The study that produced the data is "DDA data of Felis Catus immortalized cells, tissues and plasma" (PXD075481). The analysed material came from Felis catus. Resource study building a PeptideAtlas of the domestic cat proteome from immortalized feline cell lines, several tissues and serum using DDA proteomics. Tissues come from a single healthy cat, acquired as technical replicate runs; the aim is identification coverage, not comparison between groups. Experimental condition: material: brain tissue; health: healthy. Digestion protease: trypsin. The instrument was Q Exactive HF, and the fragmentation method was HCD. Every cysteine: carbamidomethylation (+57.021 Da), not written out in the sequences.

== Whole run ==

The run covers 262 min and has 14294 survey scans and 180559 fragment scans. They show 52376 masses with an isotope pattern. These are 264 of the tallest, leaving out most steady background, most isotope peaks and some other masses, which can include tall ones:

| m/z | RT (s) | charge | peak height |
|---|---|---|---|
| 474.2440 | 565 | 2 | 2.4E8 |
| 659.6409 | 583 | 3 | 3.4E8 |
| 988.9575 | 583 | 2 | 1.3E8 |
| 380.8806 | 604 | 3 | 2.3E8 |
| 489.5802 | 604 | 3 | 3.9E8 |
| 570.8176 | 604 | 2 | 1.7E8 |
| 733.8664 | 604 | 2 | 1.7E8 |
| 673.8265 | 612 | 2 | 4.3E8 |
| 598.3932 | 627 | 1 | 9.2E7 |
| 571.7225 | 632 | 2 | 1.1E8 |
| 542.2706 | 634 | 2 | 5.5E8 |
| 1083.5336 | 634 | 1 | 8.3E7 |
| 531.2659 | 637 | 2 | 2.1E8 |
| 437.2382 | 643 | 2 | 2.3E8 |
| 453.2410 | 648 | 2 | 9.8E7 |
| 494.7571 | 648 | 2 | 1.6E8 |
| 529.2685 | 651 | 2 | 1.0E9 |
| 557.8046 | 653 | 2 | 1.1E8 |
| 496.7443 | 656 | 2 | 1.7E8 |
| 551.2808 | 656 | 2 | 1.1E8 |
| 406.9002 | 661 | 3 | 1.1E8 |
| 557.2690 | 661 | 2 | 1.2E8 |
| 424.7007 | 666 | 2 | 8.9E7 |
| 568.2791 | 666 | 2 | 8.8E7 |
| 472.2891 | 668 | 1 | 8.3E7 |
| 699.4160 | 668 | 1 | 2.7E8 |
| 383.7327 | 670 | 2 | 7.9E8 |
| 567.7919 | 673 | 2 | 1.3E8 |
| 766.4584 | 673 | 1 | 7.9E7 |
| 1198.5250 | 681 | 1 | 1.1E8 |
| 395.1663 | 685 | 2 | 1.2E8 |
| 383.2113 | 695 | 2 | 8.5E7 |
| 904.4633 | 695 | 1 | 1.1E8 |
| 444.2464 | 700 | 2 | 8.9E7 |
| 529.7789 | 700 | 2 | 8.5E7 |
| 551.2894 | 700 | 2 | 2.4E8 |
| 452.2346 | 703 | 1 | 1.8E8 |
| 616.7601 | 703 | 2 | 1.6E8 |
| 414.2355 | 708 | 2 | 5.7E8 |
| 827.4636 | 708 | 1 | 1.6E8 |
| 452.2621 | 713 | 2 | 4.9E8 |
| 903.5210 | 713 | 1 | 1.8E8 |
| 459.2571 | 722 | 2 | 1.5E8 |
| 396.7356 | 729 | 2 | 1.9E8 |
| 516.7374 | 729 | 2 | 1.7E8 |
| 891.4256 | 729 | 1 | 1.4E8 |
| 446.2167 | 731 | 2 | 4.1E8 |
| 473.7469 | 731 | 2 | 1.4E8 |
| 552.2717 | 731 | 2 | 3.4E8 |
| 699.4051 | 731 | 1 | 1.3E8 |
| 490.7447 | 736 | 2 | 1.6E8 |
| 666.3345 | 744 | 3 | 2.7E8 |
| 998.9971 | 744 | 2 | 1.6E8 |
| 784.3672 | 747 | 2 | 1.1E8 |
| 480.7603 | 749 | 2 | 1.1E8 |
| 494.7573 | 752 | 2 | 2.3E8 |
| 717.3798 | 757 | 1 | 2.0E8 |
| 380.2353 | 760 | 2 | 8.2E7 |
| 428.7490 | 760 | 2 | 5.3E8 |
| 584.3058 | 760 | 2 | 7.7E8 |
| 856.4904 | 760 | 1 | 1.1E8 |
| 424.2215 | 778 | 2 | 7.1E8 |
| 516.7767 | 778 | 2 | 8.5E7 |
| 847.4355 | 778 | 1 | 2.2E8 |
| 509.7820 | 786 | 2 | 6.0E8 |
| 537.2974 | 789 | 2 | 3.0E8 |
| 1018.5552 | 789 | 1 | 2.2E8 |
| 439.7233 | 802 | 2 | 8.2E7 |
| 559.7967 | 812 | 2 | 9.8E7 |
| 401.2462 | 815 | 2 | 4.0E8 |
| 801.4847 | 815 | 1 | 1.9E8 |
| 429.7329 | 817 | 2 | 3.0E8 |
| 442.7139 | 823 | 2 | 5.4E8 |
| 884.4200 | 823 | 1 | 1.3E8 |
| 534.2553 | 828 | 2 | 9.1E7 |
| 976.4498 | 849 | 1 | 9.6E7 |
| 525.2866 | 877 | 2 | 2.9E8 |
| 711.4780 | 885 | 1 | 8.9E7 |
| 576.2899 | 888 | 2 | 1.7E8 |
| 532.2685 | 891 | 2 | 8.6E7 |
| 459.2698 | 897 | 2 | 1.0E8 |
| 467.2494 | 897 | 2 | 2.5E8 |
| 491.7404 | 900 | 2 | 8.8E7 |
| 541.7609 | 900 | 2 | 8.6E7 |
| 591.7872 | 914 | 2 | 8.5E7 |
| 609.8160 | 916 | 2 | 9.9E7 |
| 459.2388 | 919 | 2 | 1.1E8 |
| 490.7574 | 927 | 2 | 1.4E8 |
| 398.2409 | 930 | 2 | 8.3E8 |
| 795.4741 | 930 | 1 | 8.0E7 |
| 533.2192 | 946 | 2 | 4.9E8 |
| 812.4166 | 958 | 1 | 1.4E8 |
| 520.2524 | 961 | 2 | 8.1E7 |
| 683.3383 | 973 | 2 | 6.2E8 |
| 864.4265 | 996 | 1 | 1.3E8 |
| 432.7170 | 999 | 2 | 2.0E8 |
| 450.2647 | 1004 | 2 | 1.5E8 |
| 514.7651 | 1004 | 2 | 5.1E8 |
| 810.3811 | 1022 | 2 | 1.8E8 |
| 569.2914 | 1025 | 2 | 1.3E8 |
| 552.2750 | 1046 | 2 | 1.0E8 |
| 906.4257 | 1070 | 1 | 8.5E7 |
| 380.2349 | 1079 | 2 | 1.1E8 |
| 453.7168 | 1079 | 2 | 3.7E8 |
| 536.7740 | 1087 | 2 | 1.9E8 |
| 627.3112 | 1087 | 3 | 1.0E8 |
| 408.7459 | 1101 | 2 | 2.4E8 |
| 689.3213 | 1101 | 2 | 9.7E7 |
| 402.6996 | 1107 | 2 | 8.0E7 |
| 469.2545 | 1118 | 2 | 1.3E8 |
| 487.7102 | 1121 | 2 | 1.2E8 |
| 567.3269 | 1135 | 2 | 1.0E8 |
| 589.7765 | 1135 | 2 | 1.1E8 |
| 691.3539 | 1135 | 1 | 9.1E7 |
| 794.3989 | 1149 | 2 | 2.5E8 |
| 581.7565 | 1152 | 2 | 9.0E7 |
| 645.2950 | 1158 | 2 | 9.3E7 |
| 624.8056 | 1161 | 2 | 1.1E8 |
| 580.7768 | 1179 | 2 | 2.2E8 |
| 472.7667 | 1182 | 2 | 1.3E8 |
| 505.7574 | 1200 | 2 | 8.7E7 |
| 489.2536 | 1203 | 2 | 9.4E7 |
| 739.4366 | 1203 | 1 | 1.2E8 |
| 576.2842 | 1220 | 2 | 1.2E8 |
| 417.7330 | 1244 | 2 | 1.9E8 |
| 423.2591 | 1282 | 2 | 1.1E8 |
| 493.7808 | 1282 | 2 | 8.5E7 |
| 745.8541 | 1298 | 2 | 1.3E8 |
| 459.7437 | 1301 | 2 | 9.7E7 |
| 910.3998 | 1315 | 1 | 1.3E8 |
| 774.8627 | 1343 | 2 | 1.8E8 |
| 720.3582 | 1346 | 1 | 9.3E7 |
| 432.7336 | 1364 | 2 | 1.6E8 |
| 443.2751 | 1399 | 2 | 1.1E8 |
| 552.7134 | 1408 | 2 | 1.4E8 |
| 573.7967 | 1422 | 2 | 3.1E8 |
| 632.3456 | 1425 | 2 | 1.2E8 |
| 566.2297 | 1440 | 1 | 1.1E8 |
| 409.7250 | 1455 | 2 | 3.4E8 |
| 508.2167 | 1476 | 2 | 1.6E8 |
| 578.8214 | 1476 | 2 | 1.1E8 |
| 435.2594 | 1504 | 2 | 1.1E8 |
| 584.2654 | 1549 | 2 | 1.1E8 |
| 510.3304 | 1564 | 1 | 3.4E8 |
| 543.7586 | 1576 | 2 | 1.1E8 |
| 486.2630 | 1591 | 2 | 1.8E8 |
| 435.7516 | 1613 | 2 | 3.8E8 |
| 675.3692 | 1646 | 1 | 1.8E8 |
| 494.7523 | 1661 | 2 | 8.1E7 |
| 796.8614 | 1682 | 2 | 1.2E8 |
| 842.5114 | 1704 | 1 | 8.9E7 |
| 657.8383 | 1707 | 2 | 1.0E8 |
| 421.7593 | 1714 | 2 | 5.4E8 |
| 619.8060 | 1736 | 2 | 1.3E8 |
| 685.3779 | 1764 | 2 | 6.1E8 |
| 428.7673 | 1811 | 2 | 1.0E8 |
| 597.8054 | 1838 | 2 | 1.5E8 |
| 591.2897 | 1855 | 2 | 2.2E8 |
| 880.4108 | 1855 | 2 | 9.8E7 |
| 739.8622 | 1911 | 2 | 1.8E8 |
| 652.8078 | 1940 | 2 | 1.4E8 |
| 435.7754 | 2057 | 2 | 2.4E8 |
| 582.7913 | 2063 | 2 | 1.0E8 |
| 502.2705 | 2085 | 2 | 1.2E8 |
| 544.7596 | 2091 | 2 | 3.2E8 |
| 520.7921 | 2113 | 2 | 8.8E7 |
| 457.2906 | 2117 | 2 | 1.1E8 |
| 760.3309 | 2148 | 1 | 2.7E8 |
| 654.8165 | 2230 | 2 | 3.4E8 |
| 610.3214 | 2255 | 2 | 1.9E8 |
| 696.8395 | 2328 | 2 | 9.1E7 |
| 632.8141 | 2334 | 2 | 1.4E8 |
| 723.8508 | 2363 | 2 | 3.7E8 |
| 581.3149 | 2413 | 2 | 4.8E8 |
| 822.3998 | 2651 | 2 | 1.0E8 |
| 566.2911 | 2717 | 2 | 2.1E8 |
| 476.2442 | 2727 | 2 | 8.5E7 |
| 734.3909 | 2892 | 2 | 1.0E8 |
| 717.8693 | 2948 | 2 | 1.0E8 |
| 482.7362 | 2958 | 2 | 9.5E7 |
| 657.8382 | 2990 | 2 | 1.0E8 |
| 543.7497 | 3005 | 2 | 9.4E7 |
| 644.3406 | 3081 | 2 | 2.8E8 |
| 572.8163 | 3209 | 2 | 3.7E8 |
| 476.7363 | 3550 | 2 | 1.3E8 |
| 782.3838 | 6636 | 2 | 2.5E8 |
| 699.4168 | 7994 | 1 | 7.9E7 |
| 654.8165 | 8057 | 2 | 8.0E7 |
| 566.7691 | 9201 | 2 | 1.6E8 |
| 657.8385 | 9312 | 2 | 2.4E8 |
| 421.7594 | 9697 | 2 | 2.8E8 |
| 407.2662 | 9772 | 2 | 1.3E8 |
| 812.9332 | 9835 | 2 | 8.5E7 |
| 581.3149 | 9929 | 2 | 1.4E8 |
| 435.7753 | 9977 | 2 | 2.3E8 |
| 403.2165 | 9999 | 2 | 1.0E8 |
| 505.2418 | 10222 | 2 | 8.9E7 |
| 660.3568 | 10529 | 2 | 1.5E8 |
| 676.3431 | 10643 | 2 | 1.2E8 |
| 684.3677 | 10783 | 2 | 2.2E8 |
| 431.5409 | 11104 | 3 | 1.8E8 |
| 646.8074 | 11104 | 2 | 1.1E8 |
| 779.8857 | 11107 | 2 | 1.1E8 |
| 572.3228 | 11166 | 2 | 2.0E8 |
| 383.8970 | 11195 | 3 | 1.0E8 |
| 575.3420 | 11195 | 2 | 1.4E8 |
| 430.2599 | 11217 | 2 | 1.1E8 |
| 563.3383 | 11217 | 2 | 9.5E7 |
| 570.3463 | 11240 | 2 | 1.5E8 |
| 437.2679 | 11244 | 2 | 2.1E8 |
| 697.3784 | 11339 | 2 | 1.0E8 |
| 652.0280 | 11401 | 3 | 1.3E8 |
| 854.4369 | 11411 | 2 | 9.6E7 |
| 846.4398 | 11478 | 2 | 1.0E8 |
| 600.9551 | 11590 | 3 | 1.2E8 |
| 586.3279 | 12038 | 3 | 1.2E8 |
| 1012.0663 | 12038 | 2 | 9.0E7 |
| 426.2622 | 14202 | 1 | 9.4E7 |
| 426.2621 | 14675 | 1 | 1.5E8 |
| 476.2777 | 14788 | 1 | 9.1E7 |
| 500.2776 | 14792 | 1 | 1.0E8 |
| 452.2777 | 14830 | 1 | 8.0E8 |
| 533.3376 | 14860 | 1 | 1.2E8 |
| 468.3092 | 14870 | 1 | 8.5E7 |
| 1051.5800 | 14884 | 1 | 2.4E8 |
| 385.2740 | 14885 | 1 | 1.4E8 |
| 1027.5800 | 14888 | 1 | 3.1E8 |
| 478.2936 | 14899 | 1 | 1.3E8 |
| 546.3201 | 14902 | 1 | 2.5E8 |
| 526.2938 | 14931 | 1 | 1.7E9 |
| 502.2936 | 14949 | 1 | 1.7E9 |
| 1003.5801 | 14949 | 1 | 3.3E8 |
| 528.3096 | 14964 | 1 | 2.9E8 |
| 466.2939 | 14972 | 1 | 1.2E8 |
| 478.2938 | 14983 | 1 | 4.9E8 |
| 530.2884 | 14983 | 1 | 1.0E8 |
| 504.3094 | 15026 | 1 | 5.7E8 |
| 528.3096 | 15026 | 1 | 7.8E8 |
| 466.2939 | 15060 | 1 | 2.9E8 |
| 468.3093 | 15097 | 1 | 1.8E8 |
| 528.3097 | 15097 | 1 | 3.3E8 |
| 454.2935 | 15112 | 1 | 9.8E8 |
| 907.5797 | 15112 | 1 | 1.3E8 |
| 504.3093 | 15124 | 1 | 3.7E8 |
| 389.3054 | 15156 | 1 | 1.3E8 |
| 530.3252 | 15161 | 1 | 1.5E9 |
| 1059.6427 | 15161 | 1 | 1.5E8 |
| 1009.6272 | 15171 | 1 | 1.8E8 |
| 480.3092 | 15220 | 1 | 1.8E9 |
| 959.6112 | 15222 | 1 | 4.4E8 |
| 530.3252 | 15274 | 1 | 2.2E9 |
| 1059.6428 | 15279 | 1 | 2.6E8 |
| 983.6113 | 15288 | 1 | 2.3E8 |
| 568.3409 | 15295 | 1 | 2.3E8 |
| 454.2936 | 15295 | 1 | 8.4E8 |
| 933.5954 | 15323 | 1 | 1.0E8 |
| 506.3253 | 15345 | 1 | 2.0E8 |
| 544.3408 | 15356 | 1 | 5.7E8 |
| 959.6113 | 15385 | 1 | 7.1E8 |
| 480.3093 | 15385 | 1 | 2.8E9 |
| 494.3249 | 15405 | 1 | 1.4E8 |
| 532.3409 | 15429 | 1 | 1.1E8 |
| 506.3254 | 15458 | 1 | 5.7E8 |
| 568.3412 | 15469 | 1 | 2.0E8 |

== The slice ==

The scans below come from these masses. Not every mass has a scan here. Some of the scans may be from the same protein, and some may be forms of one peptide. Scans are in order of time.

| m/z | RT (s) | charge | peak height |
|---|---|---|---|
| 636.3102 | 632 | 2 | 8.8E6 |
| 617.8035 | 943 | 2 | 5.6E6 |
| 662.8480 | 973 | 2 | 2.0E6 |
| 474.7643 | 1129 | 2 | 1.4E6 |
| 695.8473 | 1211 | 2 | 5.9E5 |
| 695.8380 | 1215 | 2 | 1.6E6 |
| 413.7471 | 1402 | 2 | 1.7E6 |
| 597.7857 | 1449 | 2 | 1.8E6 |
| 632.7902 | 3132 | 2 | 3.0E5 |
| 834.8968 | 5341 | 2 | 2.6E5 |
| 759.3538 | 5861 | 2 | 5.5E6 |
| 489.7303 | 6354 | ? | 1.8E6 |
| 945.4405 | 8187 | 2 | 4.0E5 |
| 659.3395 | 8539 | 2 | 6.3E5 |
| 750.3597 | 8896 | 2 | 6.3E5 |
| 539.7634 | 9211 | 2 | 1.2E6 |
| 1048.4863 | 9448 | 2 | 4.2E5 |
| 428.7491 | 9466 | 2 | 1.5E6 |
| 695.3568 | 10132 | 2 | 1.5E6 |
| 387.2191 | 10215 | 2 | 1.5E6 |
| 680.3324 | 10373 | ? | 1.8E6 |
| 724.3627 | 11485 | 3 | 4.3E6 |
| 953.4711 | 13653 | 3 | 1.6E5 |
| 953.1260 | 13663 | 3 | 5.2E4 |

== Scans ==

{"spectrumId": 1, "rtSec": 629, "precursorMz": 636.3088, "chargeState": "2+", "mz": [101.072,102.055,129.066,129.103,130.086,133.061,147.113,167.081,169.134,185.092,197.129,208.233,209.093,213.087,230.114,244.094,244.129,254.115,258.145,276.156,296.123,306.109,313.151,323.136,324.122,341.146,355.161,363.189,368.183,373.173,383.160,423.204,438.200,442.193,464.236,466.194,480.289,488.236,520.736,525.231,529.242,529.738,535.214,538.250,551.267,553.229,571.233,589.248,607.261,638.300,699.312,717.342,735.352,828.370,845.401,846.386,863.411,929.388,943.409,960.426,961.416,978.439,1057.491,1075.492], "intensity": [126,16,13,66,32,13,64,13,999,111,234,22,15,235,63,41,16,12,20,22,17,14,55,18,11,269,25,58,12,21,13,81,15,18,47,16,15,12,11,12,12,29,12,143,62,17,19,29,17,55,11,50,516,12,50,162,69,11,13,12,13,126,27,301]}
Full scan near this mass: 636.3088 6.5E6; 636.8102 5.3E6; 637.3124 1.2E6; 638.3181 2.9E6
Peptide matches:
1. PVPDQPSSTSEK [99%]
From: Catenin delta 2 (CTNND2, A0ABI7XRI5)
Fragment annotation: y1 at 147.113 | y2 at 276.156 | y3 at 363.189 | y4 at 464.236 | y5 at 551.267 | y6 at 638.300 | y7 at 735.352 | y7(2+) at 368.183 | y8 at 863.411 | y9 at 978.439 | y10 at 1075.492 | y10(2+) at 538.250 | b2 at 197.129 | y1-18 at 129.103 | y1-17 at 130.086 | y2-18 at 258.145 | y7-18 at 717.342 | y8-18 at 845.401 | y8-17 at 846.386 | y8-18(2+) at 423.204 | y9-18 at 960.426 | y9-17 at 961.416 | y10-18 at 1057.491 | y10-18(2+) at 529.242 | y10-17(2+) at 529.738 | a2 at 169.134 | PS-18 internal at 167.081 | PS internal at 185.092 | PD internal at 213.087 | DQ internal at 244.094 | QPS internal at 313.151 | PDQ internal at 341.146 | PSST internal at 373.173 | PDQP internal at 438.200 | PDQPS internal at 525.231 | PSSTSE internal at 589.248 | Q immonium at 101.072 | E immonium at 102.055

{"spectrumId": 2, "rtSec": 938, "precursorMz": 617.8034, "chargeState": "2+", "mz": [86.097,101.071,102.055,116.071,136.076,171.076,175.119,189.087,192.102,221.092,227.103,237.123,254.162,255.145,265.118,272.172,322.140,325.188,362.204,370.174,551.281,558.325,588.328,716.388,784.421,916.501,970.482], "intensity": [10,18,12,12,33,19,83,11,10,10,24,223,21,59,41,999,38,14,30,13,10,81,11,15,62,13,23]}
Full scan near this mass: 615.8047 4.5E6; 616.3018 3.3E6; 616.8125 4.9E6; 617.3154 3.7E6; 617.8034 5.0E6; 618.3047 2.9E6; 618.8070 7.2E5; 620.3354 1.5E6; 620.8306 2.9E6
Peptide matches:
1. TYGEPEPVGASK [90%]
From: LEM domain-containing protein (EMD, A0ABI7VTM4)
Fragment annotation: y4 at 362.204 | y6 at 558.325 | y8 at 784.421 | y10 at 970.482 | b2 at 265.118 | b3 at 322.140 | a2 at 237.123 | PVGA internal at 325.188 | PEPVGA internal at 551.281 | E immonium at 102.055 | Y immonium at 136.076

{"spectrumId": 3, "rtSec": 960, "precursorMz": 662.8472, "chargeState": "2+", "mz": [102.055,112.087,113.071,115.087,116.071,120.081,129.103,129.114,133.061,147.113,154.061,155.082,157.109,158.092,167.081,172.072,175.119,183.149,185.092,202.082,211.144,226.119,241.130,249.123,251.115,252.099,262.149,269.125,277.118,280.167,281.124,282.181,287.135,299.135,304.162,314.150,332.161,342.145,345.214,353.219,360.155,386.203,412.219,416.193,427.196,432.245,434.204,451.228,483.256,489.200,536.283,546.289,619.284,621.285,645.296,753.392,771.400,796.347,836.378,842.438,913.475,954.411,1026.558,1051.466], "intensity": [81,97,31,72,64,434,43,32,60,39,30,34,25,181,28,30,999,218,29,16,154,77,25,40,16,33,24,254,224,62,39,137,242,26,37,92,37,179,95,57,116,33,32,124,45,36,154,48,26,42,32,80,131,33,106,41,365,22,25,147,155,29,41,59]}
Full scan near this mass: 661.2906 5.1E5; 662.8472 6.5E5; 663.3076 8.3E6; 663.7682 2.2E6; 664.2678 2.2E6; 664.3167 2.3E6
Peptide matches:
1. GGSPLAAPQGGSPTK [99%]
From: Catenin delta 2 (CTNND2, A0ABI7XRI5)
Fragment annotation: y1 at 147.113 | y3 at 345.214 | y4 at 432.245 | y6 at 546.289 | y8 at 771.400 | y8(2+) at 386.203 | y9 at 842.438 | y10 at 913.475 | y11 at 1026.558 | b3 at 202.082 | b4 at 299.135 | b5 at 412.219 | b6 at 483.256 | y1-18 at 129.103 | y8-18 at 753.392 | b4-18 at 281.124 | b7-18 at 536.283

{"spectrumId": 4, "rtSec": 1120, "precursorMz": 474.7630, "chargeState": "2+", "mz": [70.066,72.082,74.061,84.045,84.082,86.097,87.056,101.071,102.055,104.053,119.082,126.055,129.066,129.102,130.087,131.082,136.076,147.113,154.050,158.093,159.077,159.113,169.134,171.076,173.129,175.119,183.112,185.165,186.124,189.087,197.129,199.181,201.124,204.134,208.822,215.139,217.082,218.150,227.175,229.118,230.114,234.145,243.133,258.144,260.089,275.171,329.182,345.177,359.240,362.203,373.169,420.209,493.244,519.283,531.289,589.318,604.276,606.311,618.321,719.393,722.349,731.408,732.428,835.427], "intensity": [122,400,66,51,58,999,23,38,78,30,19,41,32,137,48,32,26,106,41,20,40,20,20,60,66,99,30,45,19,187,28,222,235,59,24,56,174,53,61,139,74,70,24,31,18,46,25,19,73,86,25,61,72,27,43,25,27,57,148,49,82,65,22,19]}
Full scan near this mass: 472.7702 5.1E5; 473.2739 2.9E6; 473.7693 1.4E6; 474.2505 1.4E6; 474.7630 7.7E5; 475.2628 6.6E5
Peptide matches:
1. LLTQMSAGK [99%]
From: Trafficking protein particle complex subunit 6B (TRAPPC6B, A0ABI7X8H7)
Fragment annotation: y1 at 147.113 | y2 at 204.134 | y3 at 275.171 | y4 at 362.203 | y5 at 493.244 | y7 at 722.349 | y8 at 835.427 | b2 at 227.175 | y1-18 at 129.102 | y1-17 at 130.087 | y2-18 at 186.124 | y3-17 at 258.144 | y4-17 at 345.177 | y6-17 at 604.276 | a2 at 199.181 | T immonium at 74.061 | Q-17 immonium at 84.045 | K-17 immonium at 84.082 | L/I immonium at 86.097 | Q immonium at 101.071 | M immonium at 104.053

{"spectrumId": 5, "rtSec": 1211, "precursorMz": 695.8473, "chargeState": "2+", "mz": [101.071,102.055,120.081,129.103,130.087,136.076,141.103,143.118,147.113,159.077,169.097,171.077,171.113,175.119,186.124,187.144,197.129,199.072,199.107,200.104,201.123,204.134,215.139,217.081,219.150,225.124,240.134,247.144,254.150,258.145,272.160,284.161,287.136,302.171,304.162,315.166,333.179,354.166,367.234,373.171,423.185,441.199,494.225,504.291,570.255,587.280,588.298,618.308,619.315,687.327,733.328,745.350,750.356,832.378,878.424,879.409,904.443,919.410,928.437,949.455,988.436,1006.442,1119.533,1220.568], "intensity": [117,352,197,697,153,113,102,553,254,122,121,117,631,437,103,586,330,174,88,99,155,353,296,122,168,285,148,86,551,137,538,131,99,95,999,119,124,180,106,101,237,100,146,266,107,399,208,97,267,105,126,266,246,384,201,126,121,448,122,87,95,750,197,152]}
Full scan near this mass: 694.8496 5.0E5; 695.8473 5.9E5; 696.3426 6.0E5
Peptide matches:
1. AVTLSSSGTPADER [99%]
From: PIPK domain-containing protein (PIP5K1C, A0ABI8AS82)
Fragment annotation: y1 at 175.119 | y2 at 304.162 | y5 at 587.280 | y7 at 745.350 | y8 at 832.378 | y9 at 919.410 | y10 at 1006.442 | y11 at 1119.533 | y12 at 1220.568 | b2 at 171.113 | b3 at 272.160 | y2-17 at 287.136 | y5-17 at 570.255 | y10-18 at 988.436 | b3-18 at 254.150 | b4-18 at 367.234 | a2 at 143.118 | parent-17(2+) at 687.327 | PA-28 internal at 141.103 | GT internal at 159.077 | PA internal at 169.097 | TL-28 internal at 187.144 | TL-18 internal at 197.129 | TP internal at 199.107 | VT internal at 201.123 | TL internal at 215.139 | TLS-18 internal at 284.161 | TLS internal at 302.171 | E immonium at 102.055

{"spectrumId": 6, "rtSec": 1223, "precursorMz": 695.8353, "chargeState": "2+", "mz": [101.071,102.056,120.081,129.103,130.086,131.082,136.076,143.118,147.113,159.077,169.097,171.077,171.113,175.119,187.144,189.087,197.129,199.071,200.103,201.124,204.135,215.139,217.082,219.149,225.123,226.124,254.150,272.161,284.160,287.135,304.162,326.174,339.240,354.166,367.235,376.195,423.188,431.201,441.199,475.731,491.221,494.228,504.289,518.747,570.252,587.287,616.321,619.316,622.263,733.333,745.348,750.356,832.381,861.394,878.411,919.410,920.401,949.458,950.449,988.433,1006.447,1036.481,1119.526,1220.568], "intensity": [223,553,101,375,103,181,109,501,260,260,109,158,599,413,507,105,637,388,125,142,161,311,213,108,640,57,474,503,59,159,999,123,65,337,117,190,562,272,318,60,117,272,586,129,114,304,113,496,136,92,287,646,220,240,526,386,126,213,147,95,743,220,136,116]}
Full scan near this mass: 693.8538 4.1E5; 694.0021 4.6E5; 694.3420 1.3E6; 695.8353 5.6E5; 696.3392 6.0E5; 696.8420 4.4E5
Same precursor as scan 5 and at about the same time. Shared peaks include scan 5's y1, y2, y7, y8, y9, y10, y11 and y12.
Peptide matches:
1. AVTLSSSGTPADER [90%]
From: PIPK domain-containing protein (PIP5K1C, A0ABI8AS82)
Fragment annotation: y1 at 175.119 | y2 at 304.162 | y7 at 745.348 | y8 at 832.381 | y9 at 919.410 | y10 at 1006.447 | y11 at 1119.526 | y12 at 1220.568 | b2 at 171.113 | b3 at 272.161 | y2-17 at 287.135 | y5-17 at 570.252 | y10-18 at 988.433 | b3-18 at 254.150 | b4-18 at 367.235 | a2 at 143.118 | E immonium at 102.056

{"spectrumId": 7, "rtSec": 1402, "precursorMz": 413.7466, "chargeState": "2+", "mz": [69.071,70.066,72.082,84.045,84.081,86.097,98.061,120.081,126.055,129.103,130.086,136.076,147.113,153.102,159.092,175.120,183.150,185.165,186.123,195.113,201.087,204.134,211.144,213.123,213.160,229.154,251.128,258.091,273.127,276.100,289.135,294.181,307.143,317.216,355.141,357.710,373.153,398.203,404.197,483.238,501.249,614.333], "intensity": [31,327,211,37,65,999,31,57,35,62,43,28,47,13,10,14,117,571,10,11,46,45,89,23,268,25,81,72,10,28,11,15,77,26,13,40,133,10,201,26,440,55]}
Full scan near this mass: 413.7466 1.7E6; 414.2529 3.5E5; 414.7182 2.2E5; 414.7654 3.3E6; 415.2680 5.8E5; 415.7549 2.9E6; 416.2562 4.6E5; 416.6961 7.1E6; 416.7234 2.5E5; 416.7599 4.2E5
Peptide matches:
1. IVLPPCK [99%]
From: Ig-like domain-containing protein (A0ABI7Y1N6)
Fragment annotation: y1 at 147.113 | y2 at 307.143 | y3 at 404.197 | y4 at 501.249 | y4(2+) at 251.128 | y5 at 614.333 | b2 at 213.160 | y1-18 at 129.103 | y1-17 at 130.086 | y2-18 at 289.135 | y4-18 at 483.238 | a2 at 185.165 | LP-28 internal at 183.150 | PP internal at 195.113 | LP internal at 211.144 | PC internal at 258.091 | PPC internal at 355.141 | P immonium at 70.066 | V immonium at 72.082 | K-17 immonium at 84.081 | L/I immonium at 86.097

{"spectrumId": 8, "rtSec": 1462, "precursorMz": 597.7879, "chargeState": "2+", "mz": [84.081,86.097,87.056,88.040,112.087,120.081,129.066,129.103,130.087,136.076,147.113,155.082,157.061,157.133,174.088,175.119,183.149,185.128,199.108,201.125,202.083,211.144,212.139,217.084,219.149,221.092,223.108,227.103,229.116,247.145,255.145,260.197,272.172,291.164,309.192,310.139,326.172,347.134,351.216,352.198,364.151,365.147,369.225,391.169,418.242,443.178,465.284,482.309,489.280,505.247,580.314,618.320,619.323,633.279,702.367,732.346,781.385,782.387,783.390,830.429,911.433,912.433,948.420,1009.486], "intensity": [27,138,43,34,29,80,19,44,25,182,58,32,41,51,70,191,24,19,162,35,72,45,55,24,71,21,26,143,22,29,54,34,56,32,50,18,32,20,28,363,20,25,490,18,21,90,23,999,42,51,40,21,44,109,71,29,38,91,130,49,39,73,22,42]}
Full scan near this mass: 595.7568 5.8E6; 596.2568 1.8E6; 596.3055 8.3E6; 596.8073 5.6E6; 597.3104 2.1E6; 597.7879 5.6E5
Peptide matches:
1. NSYGAPTEDIK [99%]
From: Catenin delta 2 (CTNND2, A0ABI7XRI5)
Fragment annotation: y1 at 147.113 | y2 at 260.197 | y6 at 702.367 | y8 at 830.429 | b2 at 202.083 | b3 at 365.147 | y1-18 at 129.103 | y1-17 at 130.087 | b3-18 at 347.134 | a1 at 87.056 | a2 at 174.088 | K-17 immonium at 84.081 | L/I immonium at 86.097 | D immonium at 88.040 | Y immonium at 136.076
Apparently also in the isolation window: LAPEYEAAATR (2+, m/z 596.31): y1 at 175.119 | b2 at 185.128 | y4 at 418.242 | y5 at 489.280 | y6 at 618.320 | y7 at 781.385

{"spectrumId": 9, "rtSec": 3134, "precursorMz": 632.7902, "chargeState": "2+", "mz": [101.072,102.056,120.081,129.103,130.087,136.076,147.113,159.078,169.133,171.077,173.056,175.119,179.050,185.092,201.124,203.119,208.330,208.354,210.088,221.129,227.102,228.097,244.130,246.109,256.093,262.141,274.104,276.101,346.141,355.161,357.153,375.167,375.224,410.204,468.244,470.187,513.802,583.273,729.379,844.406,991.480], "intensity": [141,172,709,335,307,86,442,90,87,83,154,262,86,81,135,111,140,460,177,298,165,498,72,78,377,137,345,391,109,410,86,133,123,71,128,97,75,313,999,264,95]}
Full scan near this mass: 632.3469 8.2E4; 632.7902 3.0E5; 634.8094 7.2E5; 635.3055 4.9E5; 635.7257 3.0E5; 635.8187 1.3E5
Peptide matches:
1. DGTFDPEQLDK [99%]
From: Mitochondrial ribosomal protein L41 (MRPL41, A0ABI8ANS6)
Fragment annotation: y1 at 147.113 | y2 at 262.141 | y3 at 375.224 | y6 at 729.379 | y7 at 844.406 | y8 at 991.480 | b2 at 173.056 | b3 at 274.104 | y1-18 at 129.103 | y1-17 at 130.087 | y2-18 at 244.130 | b3-18 at 256.093 | a3 at 246.109 | GT internal at 159.078 | PE internal at 227.102 | PEQ internal at 355.161 | PEQL internal at 468.244 | DPEQ internal at 470.187 | PEQLD internal at 583.273 | Q immonium at 101.072 | E immonium at 102.056 | F immonium at 120.081

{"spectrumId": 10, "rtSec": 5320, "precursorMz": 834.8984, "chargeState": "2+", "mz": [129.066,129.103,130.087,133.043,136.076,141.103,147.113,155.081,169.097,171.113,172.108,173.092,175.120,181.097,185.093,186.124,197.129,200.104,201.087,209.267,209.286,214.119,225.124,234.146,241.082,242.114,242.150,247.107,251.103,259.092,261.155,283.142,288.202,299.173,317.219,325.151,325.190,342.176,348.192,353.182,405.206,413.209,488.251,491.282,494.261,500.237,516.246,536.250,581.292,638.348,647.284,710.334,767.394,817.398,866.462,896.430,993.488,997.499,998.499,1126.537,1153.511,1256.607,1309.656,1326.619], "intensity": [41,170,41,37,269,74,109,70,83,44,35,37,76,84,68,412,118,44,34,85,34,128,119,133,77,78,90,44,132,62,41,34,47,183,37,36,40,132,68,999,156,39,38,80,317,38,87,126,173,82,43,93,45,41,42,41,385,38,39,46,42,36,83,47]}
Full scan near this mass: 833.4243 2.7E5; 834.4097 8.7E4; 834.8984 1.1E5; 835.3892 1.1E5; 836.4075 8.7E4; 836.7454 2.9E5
Peptide matches:
1. (-17.03)-QLQYCPSVESPYSK [90%]
From: Catenin delta 2 (CTNND2, A0ABI7XRI5)
Fragment annotation: y1 at 147.113 | y2 at 234.146 | y4 at 494.261 | y5 at 581.292 | y6 at 710.334 | y7(2+) at 405.206 | y8 at 896.430 | y9 at 993.488 | y10 at 1153.511 | b2 at 225.124 | b3 at 353.182 | b4 at 516.246 | y1-18 at 129.103 | y1-17 at 130.087 | a2 at 197.129 | a3 at 325.190 | a4 at 488.251 | PS internal at 185.093 | LQ internal at 242.150 | YS internal at 251.103 | PSVES internal at 500.237 | C(cam) immonium at 133.043 | Y immonium at 136.076

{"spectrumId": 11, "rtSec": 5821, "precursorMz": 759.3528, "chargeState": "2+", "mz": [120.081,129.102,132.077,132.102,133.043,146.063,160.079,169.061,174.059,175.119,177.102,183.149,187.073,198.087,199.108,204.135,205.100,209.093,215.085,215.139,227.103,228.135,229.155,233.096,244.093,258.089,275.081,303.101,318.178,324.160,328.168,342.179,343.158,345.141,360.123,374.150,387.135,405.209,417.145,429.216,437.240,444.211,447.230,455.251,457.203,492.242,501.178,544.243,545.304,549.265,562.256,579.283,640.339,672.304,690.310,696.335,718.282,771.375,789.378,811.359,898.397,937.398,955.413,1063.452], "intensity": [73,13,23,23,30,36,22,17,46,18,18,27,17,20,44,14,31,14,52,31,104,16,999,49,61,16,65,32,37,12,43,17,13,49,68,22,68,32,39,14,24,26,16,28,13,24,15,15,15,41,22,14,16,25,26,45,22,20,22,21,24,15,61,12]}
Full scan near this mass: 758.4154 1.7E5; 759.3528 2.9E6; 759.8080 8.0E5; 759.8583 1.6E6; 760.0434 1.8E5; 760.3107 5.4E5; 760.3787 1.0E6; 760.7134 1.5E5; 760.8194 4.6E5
Peptide matches:
1. MTITDQVNCPEPL [99%]
From: Apolipoprotein D (CREG1, A0ABI7X9G9)
Fragment annotation: y1 at 132.102 | y2 at 229.155 | y4 at 455.251 | b2 at 233.096 | b4 at 447.230 | b5 at 562.256 | b6 at 690.310 | b7 at 789.378 | b9 at 1063.452 | y4-18 at 437.240 | y7-17 at 811.359 | b2-18 at 215.085 | b3-18 at 328.168 | b4-18 at 429.216 | b5-18 at 544.243 | b6-18 at 672.304 | b7-18 at 771.375 | a2 at 205.100 | PE-28 internal at 199.108 | PE-18 internal at 209.093 | TI internal at 215.139 | PE internal at 227.103 | QV internal at 228.135 | DQ internal at 244.093 | CP internal at 258.089 | NC internal at 275.081 | QVN internal at 342.179 | TDQ internal at 345.141 | VNC internal at 374.150 | CPE internal at 387.135 | TDQV internal at 444.211 | DQVN internal at 457.203 | NCPE internal at 501.178 | C(cam) immonium at 133.043

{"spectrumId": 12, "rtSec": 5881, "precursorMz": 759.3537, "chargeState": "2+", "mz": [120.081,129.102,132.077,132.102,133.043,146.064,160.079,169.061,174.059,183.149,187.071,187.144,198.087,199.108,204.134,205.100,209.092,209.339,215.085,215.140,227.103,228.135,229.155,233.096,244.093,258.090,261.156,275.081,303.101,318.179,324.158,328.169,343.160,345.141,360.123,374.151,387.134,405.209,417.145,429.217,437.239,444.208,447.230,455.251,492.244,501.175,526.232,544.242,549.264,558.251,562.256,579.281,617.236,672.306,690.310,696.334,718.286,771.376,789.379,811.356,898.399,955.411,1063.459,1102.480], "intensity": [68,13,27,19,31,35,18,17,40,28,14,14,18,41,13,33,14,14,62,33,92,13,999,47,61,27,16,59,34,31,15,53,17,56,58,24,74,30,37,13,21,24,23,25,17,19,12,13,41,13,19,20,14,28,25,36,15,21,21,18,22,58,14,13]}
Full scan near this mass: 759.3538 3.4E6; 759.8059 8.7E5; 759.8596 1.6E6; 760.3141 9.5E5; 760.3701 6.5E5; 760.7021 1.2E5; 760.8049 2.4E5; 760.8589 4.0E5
The same precursor as scan 11. Recurring here: that scan's b4, b5, b6, b7, b9, y1, y2 and y4.
Peptide matches:
1. MTITDQVNCPEPL [99%]
From: Apolipoprotein D (CREG1, A0ABI7X9G9)
Fragment annotation: y1 at 132.102 | y2 at 229.155 | y4 at 455.251 | b2 at 233.096 | b4 at 447.230 | b5 at 562.256 | b6 at 690.310 | b7 at 789.379 | b9 at 1063.459 | y4-18 at 437.239 | b2-18 at 215.085 | b3-18 at 328.169 | b4-18 at 429.217 | b5-18 at 544.242 | b6-18 at 672.306 | b7-18 at 771.376 | a2 at 205.100 | TI-28 internal at 187.144 | PE-28 internal at 199.108 | PE-18 internal at 209.092 | TI internal at 215.140 | PE internal at 227.103 | QV internal at 228.135 | DQ internal at 244.093 | CP internal at 258.090 | NC internal at 275.081 | PEP internal at 324.158 | DQV internal at 343.160 | TDQ internal at 345.141 | VNC internal at 374.151 | CPE internal at 387.134 | TDQV internal at 444.208 | NCPE internal at 501.175 | C(cam) immonium at 133.043

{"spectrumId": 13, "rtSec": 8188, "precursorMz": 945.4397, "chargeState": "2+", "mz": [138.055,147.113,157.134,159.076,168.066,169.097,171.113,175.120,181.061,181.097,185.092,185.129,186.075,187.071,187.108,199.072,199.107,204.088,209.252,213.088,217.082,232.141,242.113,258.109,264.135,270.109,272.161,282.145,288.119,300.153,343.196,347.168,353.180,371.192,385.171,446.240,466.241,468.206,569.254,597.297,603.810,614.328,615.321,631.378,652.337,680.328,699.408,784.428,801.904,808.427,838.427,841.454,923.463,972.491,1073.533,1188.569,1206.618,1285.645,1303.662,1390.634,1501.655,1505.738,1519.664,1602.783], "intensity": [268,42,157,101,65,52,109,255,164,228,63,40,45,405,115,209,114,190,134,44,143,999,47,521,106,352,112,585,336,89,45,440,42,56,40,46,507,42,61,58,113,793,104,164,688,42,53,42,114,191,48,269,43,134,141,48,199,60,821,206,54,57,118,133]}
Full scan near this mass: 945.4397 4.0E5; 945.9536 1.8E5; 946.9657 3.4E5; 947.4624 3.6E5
Peptide matches:
1. GEAIESDDTMGGIPAVN(+0.98)GR [99%]
From: PIPK domain-containing protein (PIP5K1C, A0ABI8AS82)
Fragment annotation: y1 at 175.120 | y2 at 232.141 | y3 at 347.168 | y4 at 446.240 | y6 at 614.328 | y8 at 784.428 | y9 at 841.454 | y10 at 972.491 | y11 at 1073.533 | y12 at 1188.569 | y14 at 1390.634 | y15 at 1519.664 | b2 at 187.071 | b3 at 258.109 | b4 at 371.192 | y6-17 at 597.297 | y15-18 at 1501.655 | b4-18 at 353.180 | b6-18 at 569.254 | a2 at 159.076 | a4 at 343.196

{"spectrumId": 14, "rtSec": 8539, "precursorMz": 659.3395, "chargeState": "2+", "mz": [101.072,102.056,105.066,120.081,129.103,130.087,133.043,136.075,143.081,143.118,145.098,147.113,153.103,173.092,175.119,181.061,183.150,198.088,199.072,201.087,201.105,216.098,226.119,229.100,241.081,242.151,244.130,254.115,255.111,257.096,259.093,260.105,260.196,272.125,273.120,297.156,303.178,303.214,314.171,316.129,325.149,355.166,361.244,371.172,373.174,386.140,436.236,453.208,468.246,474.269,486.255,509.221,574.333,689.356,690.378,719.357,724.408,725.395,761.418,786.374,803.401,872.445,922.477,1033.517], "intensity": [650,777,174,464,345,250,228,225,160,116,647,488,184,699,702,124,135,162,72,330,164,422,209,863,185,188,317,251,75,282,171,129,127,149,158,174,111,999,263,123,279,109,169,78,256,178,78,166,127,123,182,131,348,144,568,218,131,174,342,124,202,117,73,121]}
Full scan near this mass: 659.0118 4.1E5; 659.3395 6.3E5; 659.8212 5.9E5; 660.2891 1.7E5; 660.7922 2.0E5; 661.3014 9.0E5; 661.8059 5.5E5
Peptide matches:
1. (-17.03)-QAAAAGMFLNNVK [90%]
From: Fructose-2,6-bisphosphatase TIGAR (TIGAR, A0ABI7XES6)
Fragment annotation: y1 at 147.113 | y4 at 474.269 | y8 at 922.477 | b3 at 254.115 | b4 at 325.149 | b6 at 453.208 | y1-18 at 129.103 | y1-17 at 130.087 | a3 at 226.119 | a4 at 297.156 | Q immonium at 101.072 | F immonium at 120.081
Apparently also in the isolation window: TAAELLQSQGSQAGGSQTLK (3+, m/z 659.01): b2 at 173.092 | b3 at 244.130 | y2 at 260.196 | y3 at 361.244 | b4 at 373.174 | b5 at 486.255 | y7 at 690.378 | y8 at 761.418

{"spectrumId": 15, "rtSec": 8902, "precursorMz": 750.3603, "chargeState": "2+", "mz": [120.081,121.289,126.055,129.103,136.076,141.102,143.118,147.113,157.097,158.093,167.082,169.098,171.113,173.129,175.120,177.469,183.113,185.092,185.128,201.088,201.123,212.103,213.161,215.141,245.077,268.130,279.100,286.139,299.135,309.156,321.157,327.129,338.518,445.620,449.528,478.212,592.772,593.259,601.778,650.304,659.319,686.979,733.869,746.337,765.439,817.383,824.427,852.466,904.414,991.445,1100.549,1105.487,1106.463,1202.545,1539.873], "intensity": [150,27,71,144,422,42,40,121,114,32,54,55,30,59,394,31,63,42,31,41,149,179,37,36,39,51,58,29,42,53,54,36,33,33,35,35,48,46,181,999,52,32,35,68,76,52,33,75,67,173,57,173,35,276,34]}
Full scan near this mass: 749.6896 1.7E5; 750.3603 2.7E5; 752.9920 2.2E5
Peptide matches:
1. LSPPNSSASSFSYR [99%]
From: LEM domain-containing protein (EMD, A0ABI7VTM4)
Fragment annotation: y1 at 175.120 | y5 at 659.319 | y6 at 746.337 | y7 at 817.383 | y8 at 904.414 | y9 at 991.445 | y10 at 1105.487 | y11 at 1202.545 | y11(2+) at 601.778 | y12(2+) at 650.304 | b2 at 201.123 | y1-17 at 158.093 | y2-17 at 321.157 | y11-18(2+) at 592.772 | y11-17(2+) at 593.259 | b2-18 at 183.113 | a2 at 173.129 | SP-28 internal at 157.097 | SP-18 internal at 167.082 | SP internal at 185.092 | PN internal at 212.103 | PNS internal at 299.135 | PPN internal at 309.156 | F immonium at 120.081 | Y immonium at 136.076

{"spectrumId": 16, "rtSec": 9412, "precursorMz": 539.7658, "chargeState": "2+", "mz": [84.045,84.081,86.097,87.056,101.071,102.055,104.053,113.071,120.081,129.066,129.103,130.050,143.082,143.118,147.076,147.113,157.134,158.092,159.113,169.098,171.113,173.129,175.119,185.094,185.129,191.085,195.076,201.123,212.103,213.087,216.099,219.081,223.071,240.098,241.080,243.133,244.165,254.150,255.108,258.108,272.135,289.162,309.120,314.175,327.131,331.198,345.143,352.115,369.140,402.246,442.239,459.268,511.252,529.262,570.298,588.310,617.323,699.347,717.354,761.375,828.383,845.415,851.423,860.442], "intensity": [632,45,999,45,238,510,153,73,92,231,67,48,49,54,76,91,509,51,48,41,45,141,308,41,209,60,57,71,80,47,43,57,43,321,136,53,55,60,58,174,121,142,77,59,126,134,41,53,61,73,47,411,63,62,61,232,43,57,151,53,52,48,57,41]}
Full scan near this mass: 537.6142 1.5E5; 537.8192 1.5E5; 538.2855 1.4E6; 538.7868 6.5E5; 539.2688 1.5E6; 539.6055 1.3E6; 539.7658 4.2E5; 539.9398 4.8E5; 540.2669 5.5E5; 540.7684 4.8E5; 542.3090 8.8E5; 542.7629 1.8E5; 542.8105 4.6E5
Peptide matches:
1. EQELQFER [90%]
From: Catenin delta 2 (CTNND2, A0ABI7XRI5)
Fragment annotation: y1 at 175.119 | b2 at 258.108 | y1-17 at 158.092 | b2-18 at 240.098 | b2-17 at 241.080 | b3-18 at 369.140 | a1 at 102.055 | E-18 immonium at 84.045 | L/I immonium at 86.097 | Q immonium at 101.071 | F immonium at 120.081
Apparently also in the isolation window: AIEQSIEQEEGLNR (3+, m/z 539.27): b2 at 185.129 | y2 at 289.162 | y3 at 402.246 | y4 at 459.268 | b5 at 529.262 | y5 at 588.310 | y6 at 717.354 | y7 at 845.415

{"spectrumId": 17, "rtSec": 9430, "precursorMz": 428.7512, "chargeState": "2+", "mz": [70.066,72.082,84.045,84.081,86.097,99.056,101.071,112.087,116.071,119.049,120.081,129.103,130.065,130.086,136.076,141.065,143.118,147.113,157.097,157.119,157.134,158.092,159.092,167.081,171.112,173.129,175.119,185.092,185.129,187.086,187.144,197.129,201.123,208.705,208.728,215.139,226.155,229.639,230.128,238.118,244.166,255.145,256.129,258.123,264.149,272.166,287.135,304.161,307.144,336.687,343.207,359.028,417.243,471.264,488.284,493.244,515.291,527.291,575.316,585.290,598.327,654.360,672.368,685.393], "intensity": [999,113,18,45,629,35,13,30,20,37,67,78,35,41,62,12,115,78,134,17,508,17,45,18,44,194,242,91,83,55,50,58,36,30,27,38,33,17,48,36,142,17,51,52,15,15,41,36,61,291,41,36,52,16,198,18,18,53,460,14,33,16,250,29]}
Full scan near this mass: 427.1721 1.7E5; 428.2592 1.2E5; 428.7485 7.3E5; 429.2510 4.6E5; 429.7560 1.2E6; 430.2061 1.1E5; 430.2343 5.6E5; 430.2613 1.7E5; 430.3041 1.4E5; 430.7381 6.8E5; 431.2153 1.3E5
Peptide matches:
1. ALPSAIER [99%]
From: Ig-like domain-containing protein (A0ABI7Y1N6)
Fragment annotation: y1 at 175.119 | y2 at 304.161 | y3 at 417.243 | y4 at 488.284 | y5 at 575.316 | y6 at 672.368 | y6(2+) at 336.687 | b2 at 185.129 | y1-17 at 158.092 | y2-17 at 287.135 | y6-18 at 654.360 | a2 at 157.134 | PS-28 internal at 157.097 | PS-18 internal at 167.081 | PS internal at 185.092 | PSA-18 internal at 238.118 | PSA internal at 256.129 | P immonium at 70.066 | E-18 immonium at 84.045 | L/I immonium at 86.097 | R-17 immonium at 112.087

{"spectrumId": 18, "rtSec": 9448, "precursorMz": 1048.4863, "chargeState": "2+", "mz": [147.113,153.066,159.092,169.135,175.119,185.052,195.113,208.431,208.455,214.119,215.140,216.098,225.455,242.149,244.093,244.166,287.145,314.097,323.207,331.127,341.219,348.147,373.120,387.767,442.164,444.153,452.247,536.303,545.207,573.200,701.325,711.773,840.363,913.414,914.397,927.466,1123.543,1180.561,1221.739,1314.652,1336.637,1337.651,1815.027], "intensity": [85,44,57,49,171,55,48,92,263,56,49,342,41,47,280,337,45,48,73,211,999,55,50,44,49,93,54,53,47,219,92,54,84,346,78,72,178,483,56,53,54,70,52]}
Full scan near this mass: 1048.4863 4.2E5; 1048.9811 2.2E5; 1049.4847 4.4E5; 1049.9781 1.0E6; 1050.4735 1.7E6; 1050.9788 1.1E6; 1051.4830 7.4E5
Peptide matches:
1. SQDQWDGVGPLPDCAEPPK [99%]
From: Catenin delta 2 (CTNND2, A0ABI7XRI5)
Fragment annotation: y1 at 147.113 | y2 at 244.166 | y3 at 341.219 | y6 at 701.325 | y8 at 913.414 | y10 at 1123.543 | y11 at 1180.561 | y13 at 1336.637 | b2 at 216.098 | b3 at 331.127 | y3-18 at 323.207 | y4-18 at 452.247 | b3-17 at 314.097 | b4-17 at 442.164 | PP internal at 195.113 | GVG internal at 214.119 | QD internal at 244.093 | PDC internal at 373.120 | PDCA internal at 444.153 | PDCAE internal at 573.200 | W immonium at 159.092 | y13 M+1 at 1337.651

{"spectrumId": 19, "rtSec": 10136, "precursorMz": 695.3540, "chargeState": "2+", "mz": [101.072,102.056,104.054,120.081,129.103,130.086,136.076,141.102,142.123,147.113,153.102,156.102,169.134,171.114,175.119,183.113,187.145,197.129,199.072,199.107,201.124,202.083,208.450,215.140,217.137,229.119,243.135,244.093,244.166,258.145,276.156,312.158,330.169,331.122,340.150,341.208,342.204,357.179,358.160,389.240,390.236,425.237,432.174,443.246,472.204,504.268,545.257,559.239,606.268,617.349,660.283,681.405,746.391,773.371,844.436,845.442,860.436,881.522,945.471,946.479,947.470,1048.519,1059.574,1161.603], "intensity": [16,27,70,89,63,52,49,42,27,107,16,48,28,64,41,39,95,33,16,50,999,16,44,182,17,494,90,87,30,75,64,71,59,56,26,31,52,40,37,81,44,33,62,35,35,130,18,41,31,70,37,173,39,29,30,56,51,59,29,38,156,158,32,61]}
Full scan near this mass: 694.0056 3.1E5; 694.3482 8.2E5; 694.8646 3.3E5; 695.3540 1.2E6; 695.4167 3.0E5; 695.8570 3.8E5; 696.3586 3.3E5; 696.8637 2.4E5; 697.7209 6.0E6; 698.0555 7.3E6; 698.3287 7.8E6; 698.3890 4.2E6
Peptide matches:
1. DILTSNEIDIEK [99%]
From: Apolipoprotein D (CREG1, A0ABI7X9G9)
Fragment annotation: y1 at 147.113 | y2 at 276.156 | y3 at 389.240 | y4 at 504.268 | y5 at 617.349 | y6 at 746.391 | y7 at 860.436 | y8 at 947.470 | y9 at 1048.519 | y10 at 1161.603 | b2 at 229.119 | b3 at 342.204 | b7 at 773.371 | y1-18 at 129.103 | y1-17 at 130.086 | y2-18 at 258.145 | b4-18 at 425.237 | a2 at 201.124 | LT-28 internal at 187.145 | LT-18 internal at 197.129 | SN internal at 202.083 | LT internal at 215.140 | EI internal at 243.135 | NE internal at 244.093 | EID-18 internal at 340.150 | NEI internal at 357.179 | EID internal at 358.160 | TSNE internal at 432.174 | NEID internal at 472.204 | E immonium at 102.056

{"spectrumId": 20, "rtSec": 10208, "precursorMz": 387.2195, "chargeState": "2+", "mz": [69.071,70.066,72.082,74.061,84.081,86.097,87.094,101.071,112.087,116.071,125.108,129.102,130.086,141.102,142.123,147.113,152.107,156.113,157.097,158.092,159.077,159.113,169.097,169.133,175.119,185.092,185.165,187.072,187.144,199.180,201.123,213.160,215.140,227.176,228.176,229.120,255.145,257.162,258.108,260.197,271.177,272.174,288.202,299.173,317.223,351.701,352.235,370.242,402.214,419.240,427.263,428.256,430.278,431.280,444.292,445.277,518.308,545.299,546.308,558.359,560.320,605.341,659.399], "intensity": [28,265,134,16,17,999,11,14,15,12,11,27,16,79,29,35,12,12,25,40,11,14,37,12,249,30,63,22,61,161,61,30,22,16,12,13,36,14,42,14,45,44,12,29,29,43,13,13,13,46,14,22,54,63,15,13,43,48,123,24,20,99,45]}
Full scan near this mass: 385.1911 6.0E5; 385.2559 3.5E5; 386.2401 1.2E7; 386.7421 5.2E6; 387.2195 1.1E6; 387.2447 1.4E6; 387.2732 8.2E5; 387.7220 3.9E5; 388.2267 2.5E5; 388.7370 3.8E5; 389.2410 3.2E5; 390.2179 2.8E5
Peptide matches:
1. APSVFPR [99%]
From: Ig-like domain-containing protein (A0ABI7Y1N6)
Fragment annotation: y1 at 175.119 | y2 at 272.174 | y3 at 419.240 | y4 at 518.308 | y5 at 605.341 | y6(2+) at 351.701 | b2 at 169.097 | y1-17 at 158.092 | y2-17 at 255.145 | y3-17 at 402.214 | a2 at 141.102 | P immonium at 70.066 | V immonium at 72.082 | R-17 immonium at 112.087

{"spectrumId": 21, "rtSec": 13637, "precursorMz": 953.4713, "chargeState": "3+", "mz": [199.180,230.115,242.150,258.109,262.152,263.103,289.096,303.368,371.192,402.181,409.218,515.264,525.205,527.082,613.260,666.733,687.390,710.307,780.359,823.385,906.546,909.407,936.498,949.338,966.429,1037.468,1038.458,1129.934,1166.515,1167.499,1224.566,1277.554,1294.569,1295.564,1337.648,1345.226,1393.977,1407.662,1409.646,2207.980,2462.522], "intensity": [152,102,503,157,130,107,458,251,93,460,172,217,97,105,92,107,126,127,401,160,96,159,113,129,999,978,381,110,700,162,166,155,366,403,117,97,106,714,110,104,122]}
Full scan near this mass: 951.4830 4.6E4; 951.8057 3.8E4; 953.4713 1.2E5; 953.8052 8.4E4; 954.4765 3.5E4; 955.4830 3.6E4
Peptide matches:
1. GKDFFDILCQLILQEAGENEQFSR with an M+1 precursor [99%]
From: Fructose-2,6-bisphosphatase TIGAR (TIGAR, A0ABI7XES6)
Fragment annotation: y2 at 262.152 | y3 at 409.218 | y6 at 780.359 | y7 at 909.407 | y8 at 966.429 | y9 at 1037.468 | y10 at 1166.515 | y11 at 1294.569 | y12 at 1407.662 | b6 at 710.307 | b7 at 823.385 | b8 at 936.498 | b10 at 1224.566 | b11 at 1337.648 | y11-17 at 1277.554 | QE-28 internal at 230.115 | QL internal at 242.150 | QE internal at 258.109 | DF internal at 263.103 | CQ internal at 289.096 | LQE internal at 371.192 | LCQ internal at 402.181 | ILCQ internal at 515.264 | y11 M+1 at 1295.564

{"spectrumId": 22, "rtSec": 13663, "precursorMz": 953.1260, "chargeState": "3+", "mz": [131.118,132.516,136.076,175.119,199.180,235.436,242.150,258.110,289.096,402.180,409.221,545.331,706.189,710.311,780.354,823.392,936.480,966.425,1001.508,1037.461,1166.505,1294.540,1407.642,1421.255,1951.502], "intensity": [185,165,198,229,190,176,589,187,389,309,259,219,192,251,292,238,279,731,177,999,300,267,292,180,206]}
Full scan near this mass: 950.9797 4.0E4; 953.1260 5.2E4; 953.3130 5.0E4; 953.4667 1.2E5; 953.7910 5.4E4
Peptide matches:
1. GKDFFDILCQLILQEAGENEQFSR [90%]
From: Fructose-2,6-bisphosphatase TIGAR (TIGAR, A0ABI7XES6)
Fragment annotation: y1 at 175.119 | y3 at 409.221 | y6 at 780.354 | y8 at 966.425 | y9 at 1037.461 | y10 at 1166.505 | y12 at 1407.642 | b6 at 710.311 | b7 at 823.392 | b8 at 936.480 | QL internal at 242.150 | QE internal at 258.110 | CQ internal at 289.096 | LCQ internal at 402.180

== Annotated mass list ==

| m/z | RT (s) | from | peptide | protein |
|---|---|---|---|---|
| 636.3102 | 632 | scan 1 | PVPDQPSSTSEK | CTNND2 |
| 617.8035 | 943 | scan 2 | TYGEPEPVGASK | EMD |
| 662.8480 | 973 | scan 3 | GGSPLAAPQGGSPTK | CTNND2 |
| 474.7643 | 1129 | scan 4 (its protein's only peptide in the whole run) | LLTQMSAGK | TRAPPC6B (rests on one peptide) |
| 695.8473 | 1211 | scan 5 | AVTLSSSGTPADER | PIP5K1C |
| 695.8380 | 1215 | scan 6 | AVTLSSSGTPADER | PIP5K1C |
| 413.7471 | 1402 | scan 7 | IVLPPCK | Ig-like domain-containing protein (A0ABI7Y1N6) |
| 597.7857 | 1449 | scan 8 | NSYGAPTEDIK | CTNND2 |
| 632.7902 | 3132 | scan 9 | DGTFDPEQLDK | MRPL41 |
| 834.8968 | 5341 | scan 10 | (-17.03)-QLQYCPSVESPYSK | CTNND2 |
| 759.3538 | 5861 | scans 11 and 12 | MTITDQVNCPEPL | CREG1 |
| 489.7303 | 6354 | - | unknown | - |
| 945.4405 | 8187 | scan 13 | GEAIESDDTMGGIPAVN(+0.98)GR | PIP5K1C |
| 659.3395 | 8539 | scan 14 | (-17.03)-QAAAAGMFLNNVK | TIGAR |
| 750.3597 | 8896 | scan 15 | LSPPNSSASSFSYR | EMD |
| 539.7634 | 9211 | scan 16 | EQELQFER | CTNND2 |
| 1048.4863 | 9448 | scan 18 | SQDQWDGVGPLPDCAEPPK | CTNND2 |
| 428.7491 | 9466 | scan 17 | ALPSAIER | Ig-like domain-containing protein (A0ABI7Y1N6) |
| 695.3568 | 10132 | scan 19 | DILTSNEIDIEK | CREG1 |
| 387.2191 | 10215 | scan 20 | APSVFPR | Ig-like domain-containing protein (A0ABI7Y1N6) |
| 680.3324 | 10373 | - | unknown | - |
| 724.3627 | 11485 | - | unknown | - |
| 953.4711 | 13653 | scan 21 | GKDFFDILCQLILQEAGENEQFSR with an M+1 precursor | TIGAR |
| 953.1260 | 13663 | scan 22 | GKDFFDILCQLILQEAGENEQFSR | TIGAR |

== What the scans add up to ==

- Scans 1, 3, 8, 10, 16 and 18: 6 peptides of Catenin delta 2 (CTNND2, A0ABI7XRI5). These scans cover residues 16-27, 57-64, 269-283, 509-522, 822-840 and 1155-1165 of its 1254 residues.
- Scans 2 and 15: 2 peptides of LEM domain-containing protein (EMD, A0ABI7VTM4). These scans cover residues 48-61 and 162-173 of its 317 residues.
- Scans 5, 6 and 13: 2 peptides of PIPK domain-containing protein (PIP5K1C, A0ABI8AS82). These scans cover residues 368-386 and 653-666 of its 689 residues.
- Scans 7, 17 and 20: 3 peptides of Ig-like domain-containing protein (A0ABI7Y1N6). These scans cover residues 63-69, 155-161 and 263-270 of its 472 residues.
- Scans 11, 12 and 19: 2 peptides of Apolipoprotein D (CREG1, A0ABI7X9G9). These scans cover residues 258-282 of its 282 residues.
- Scans 14, 21 and 22: 2 peptides of Fructose-2,6-bisphosphatase TIGAR (TIGAR, A0ABI7XES6). These scans cover residues 196-208 and 290-313 of its 428 residues.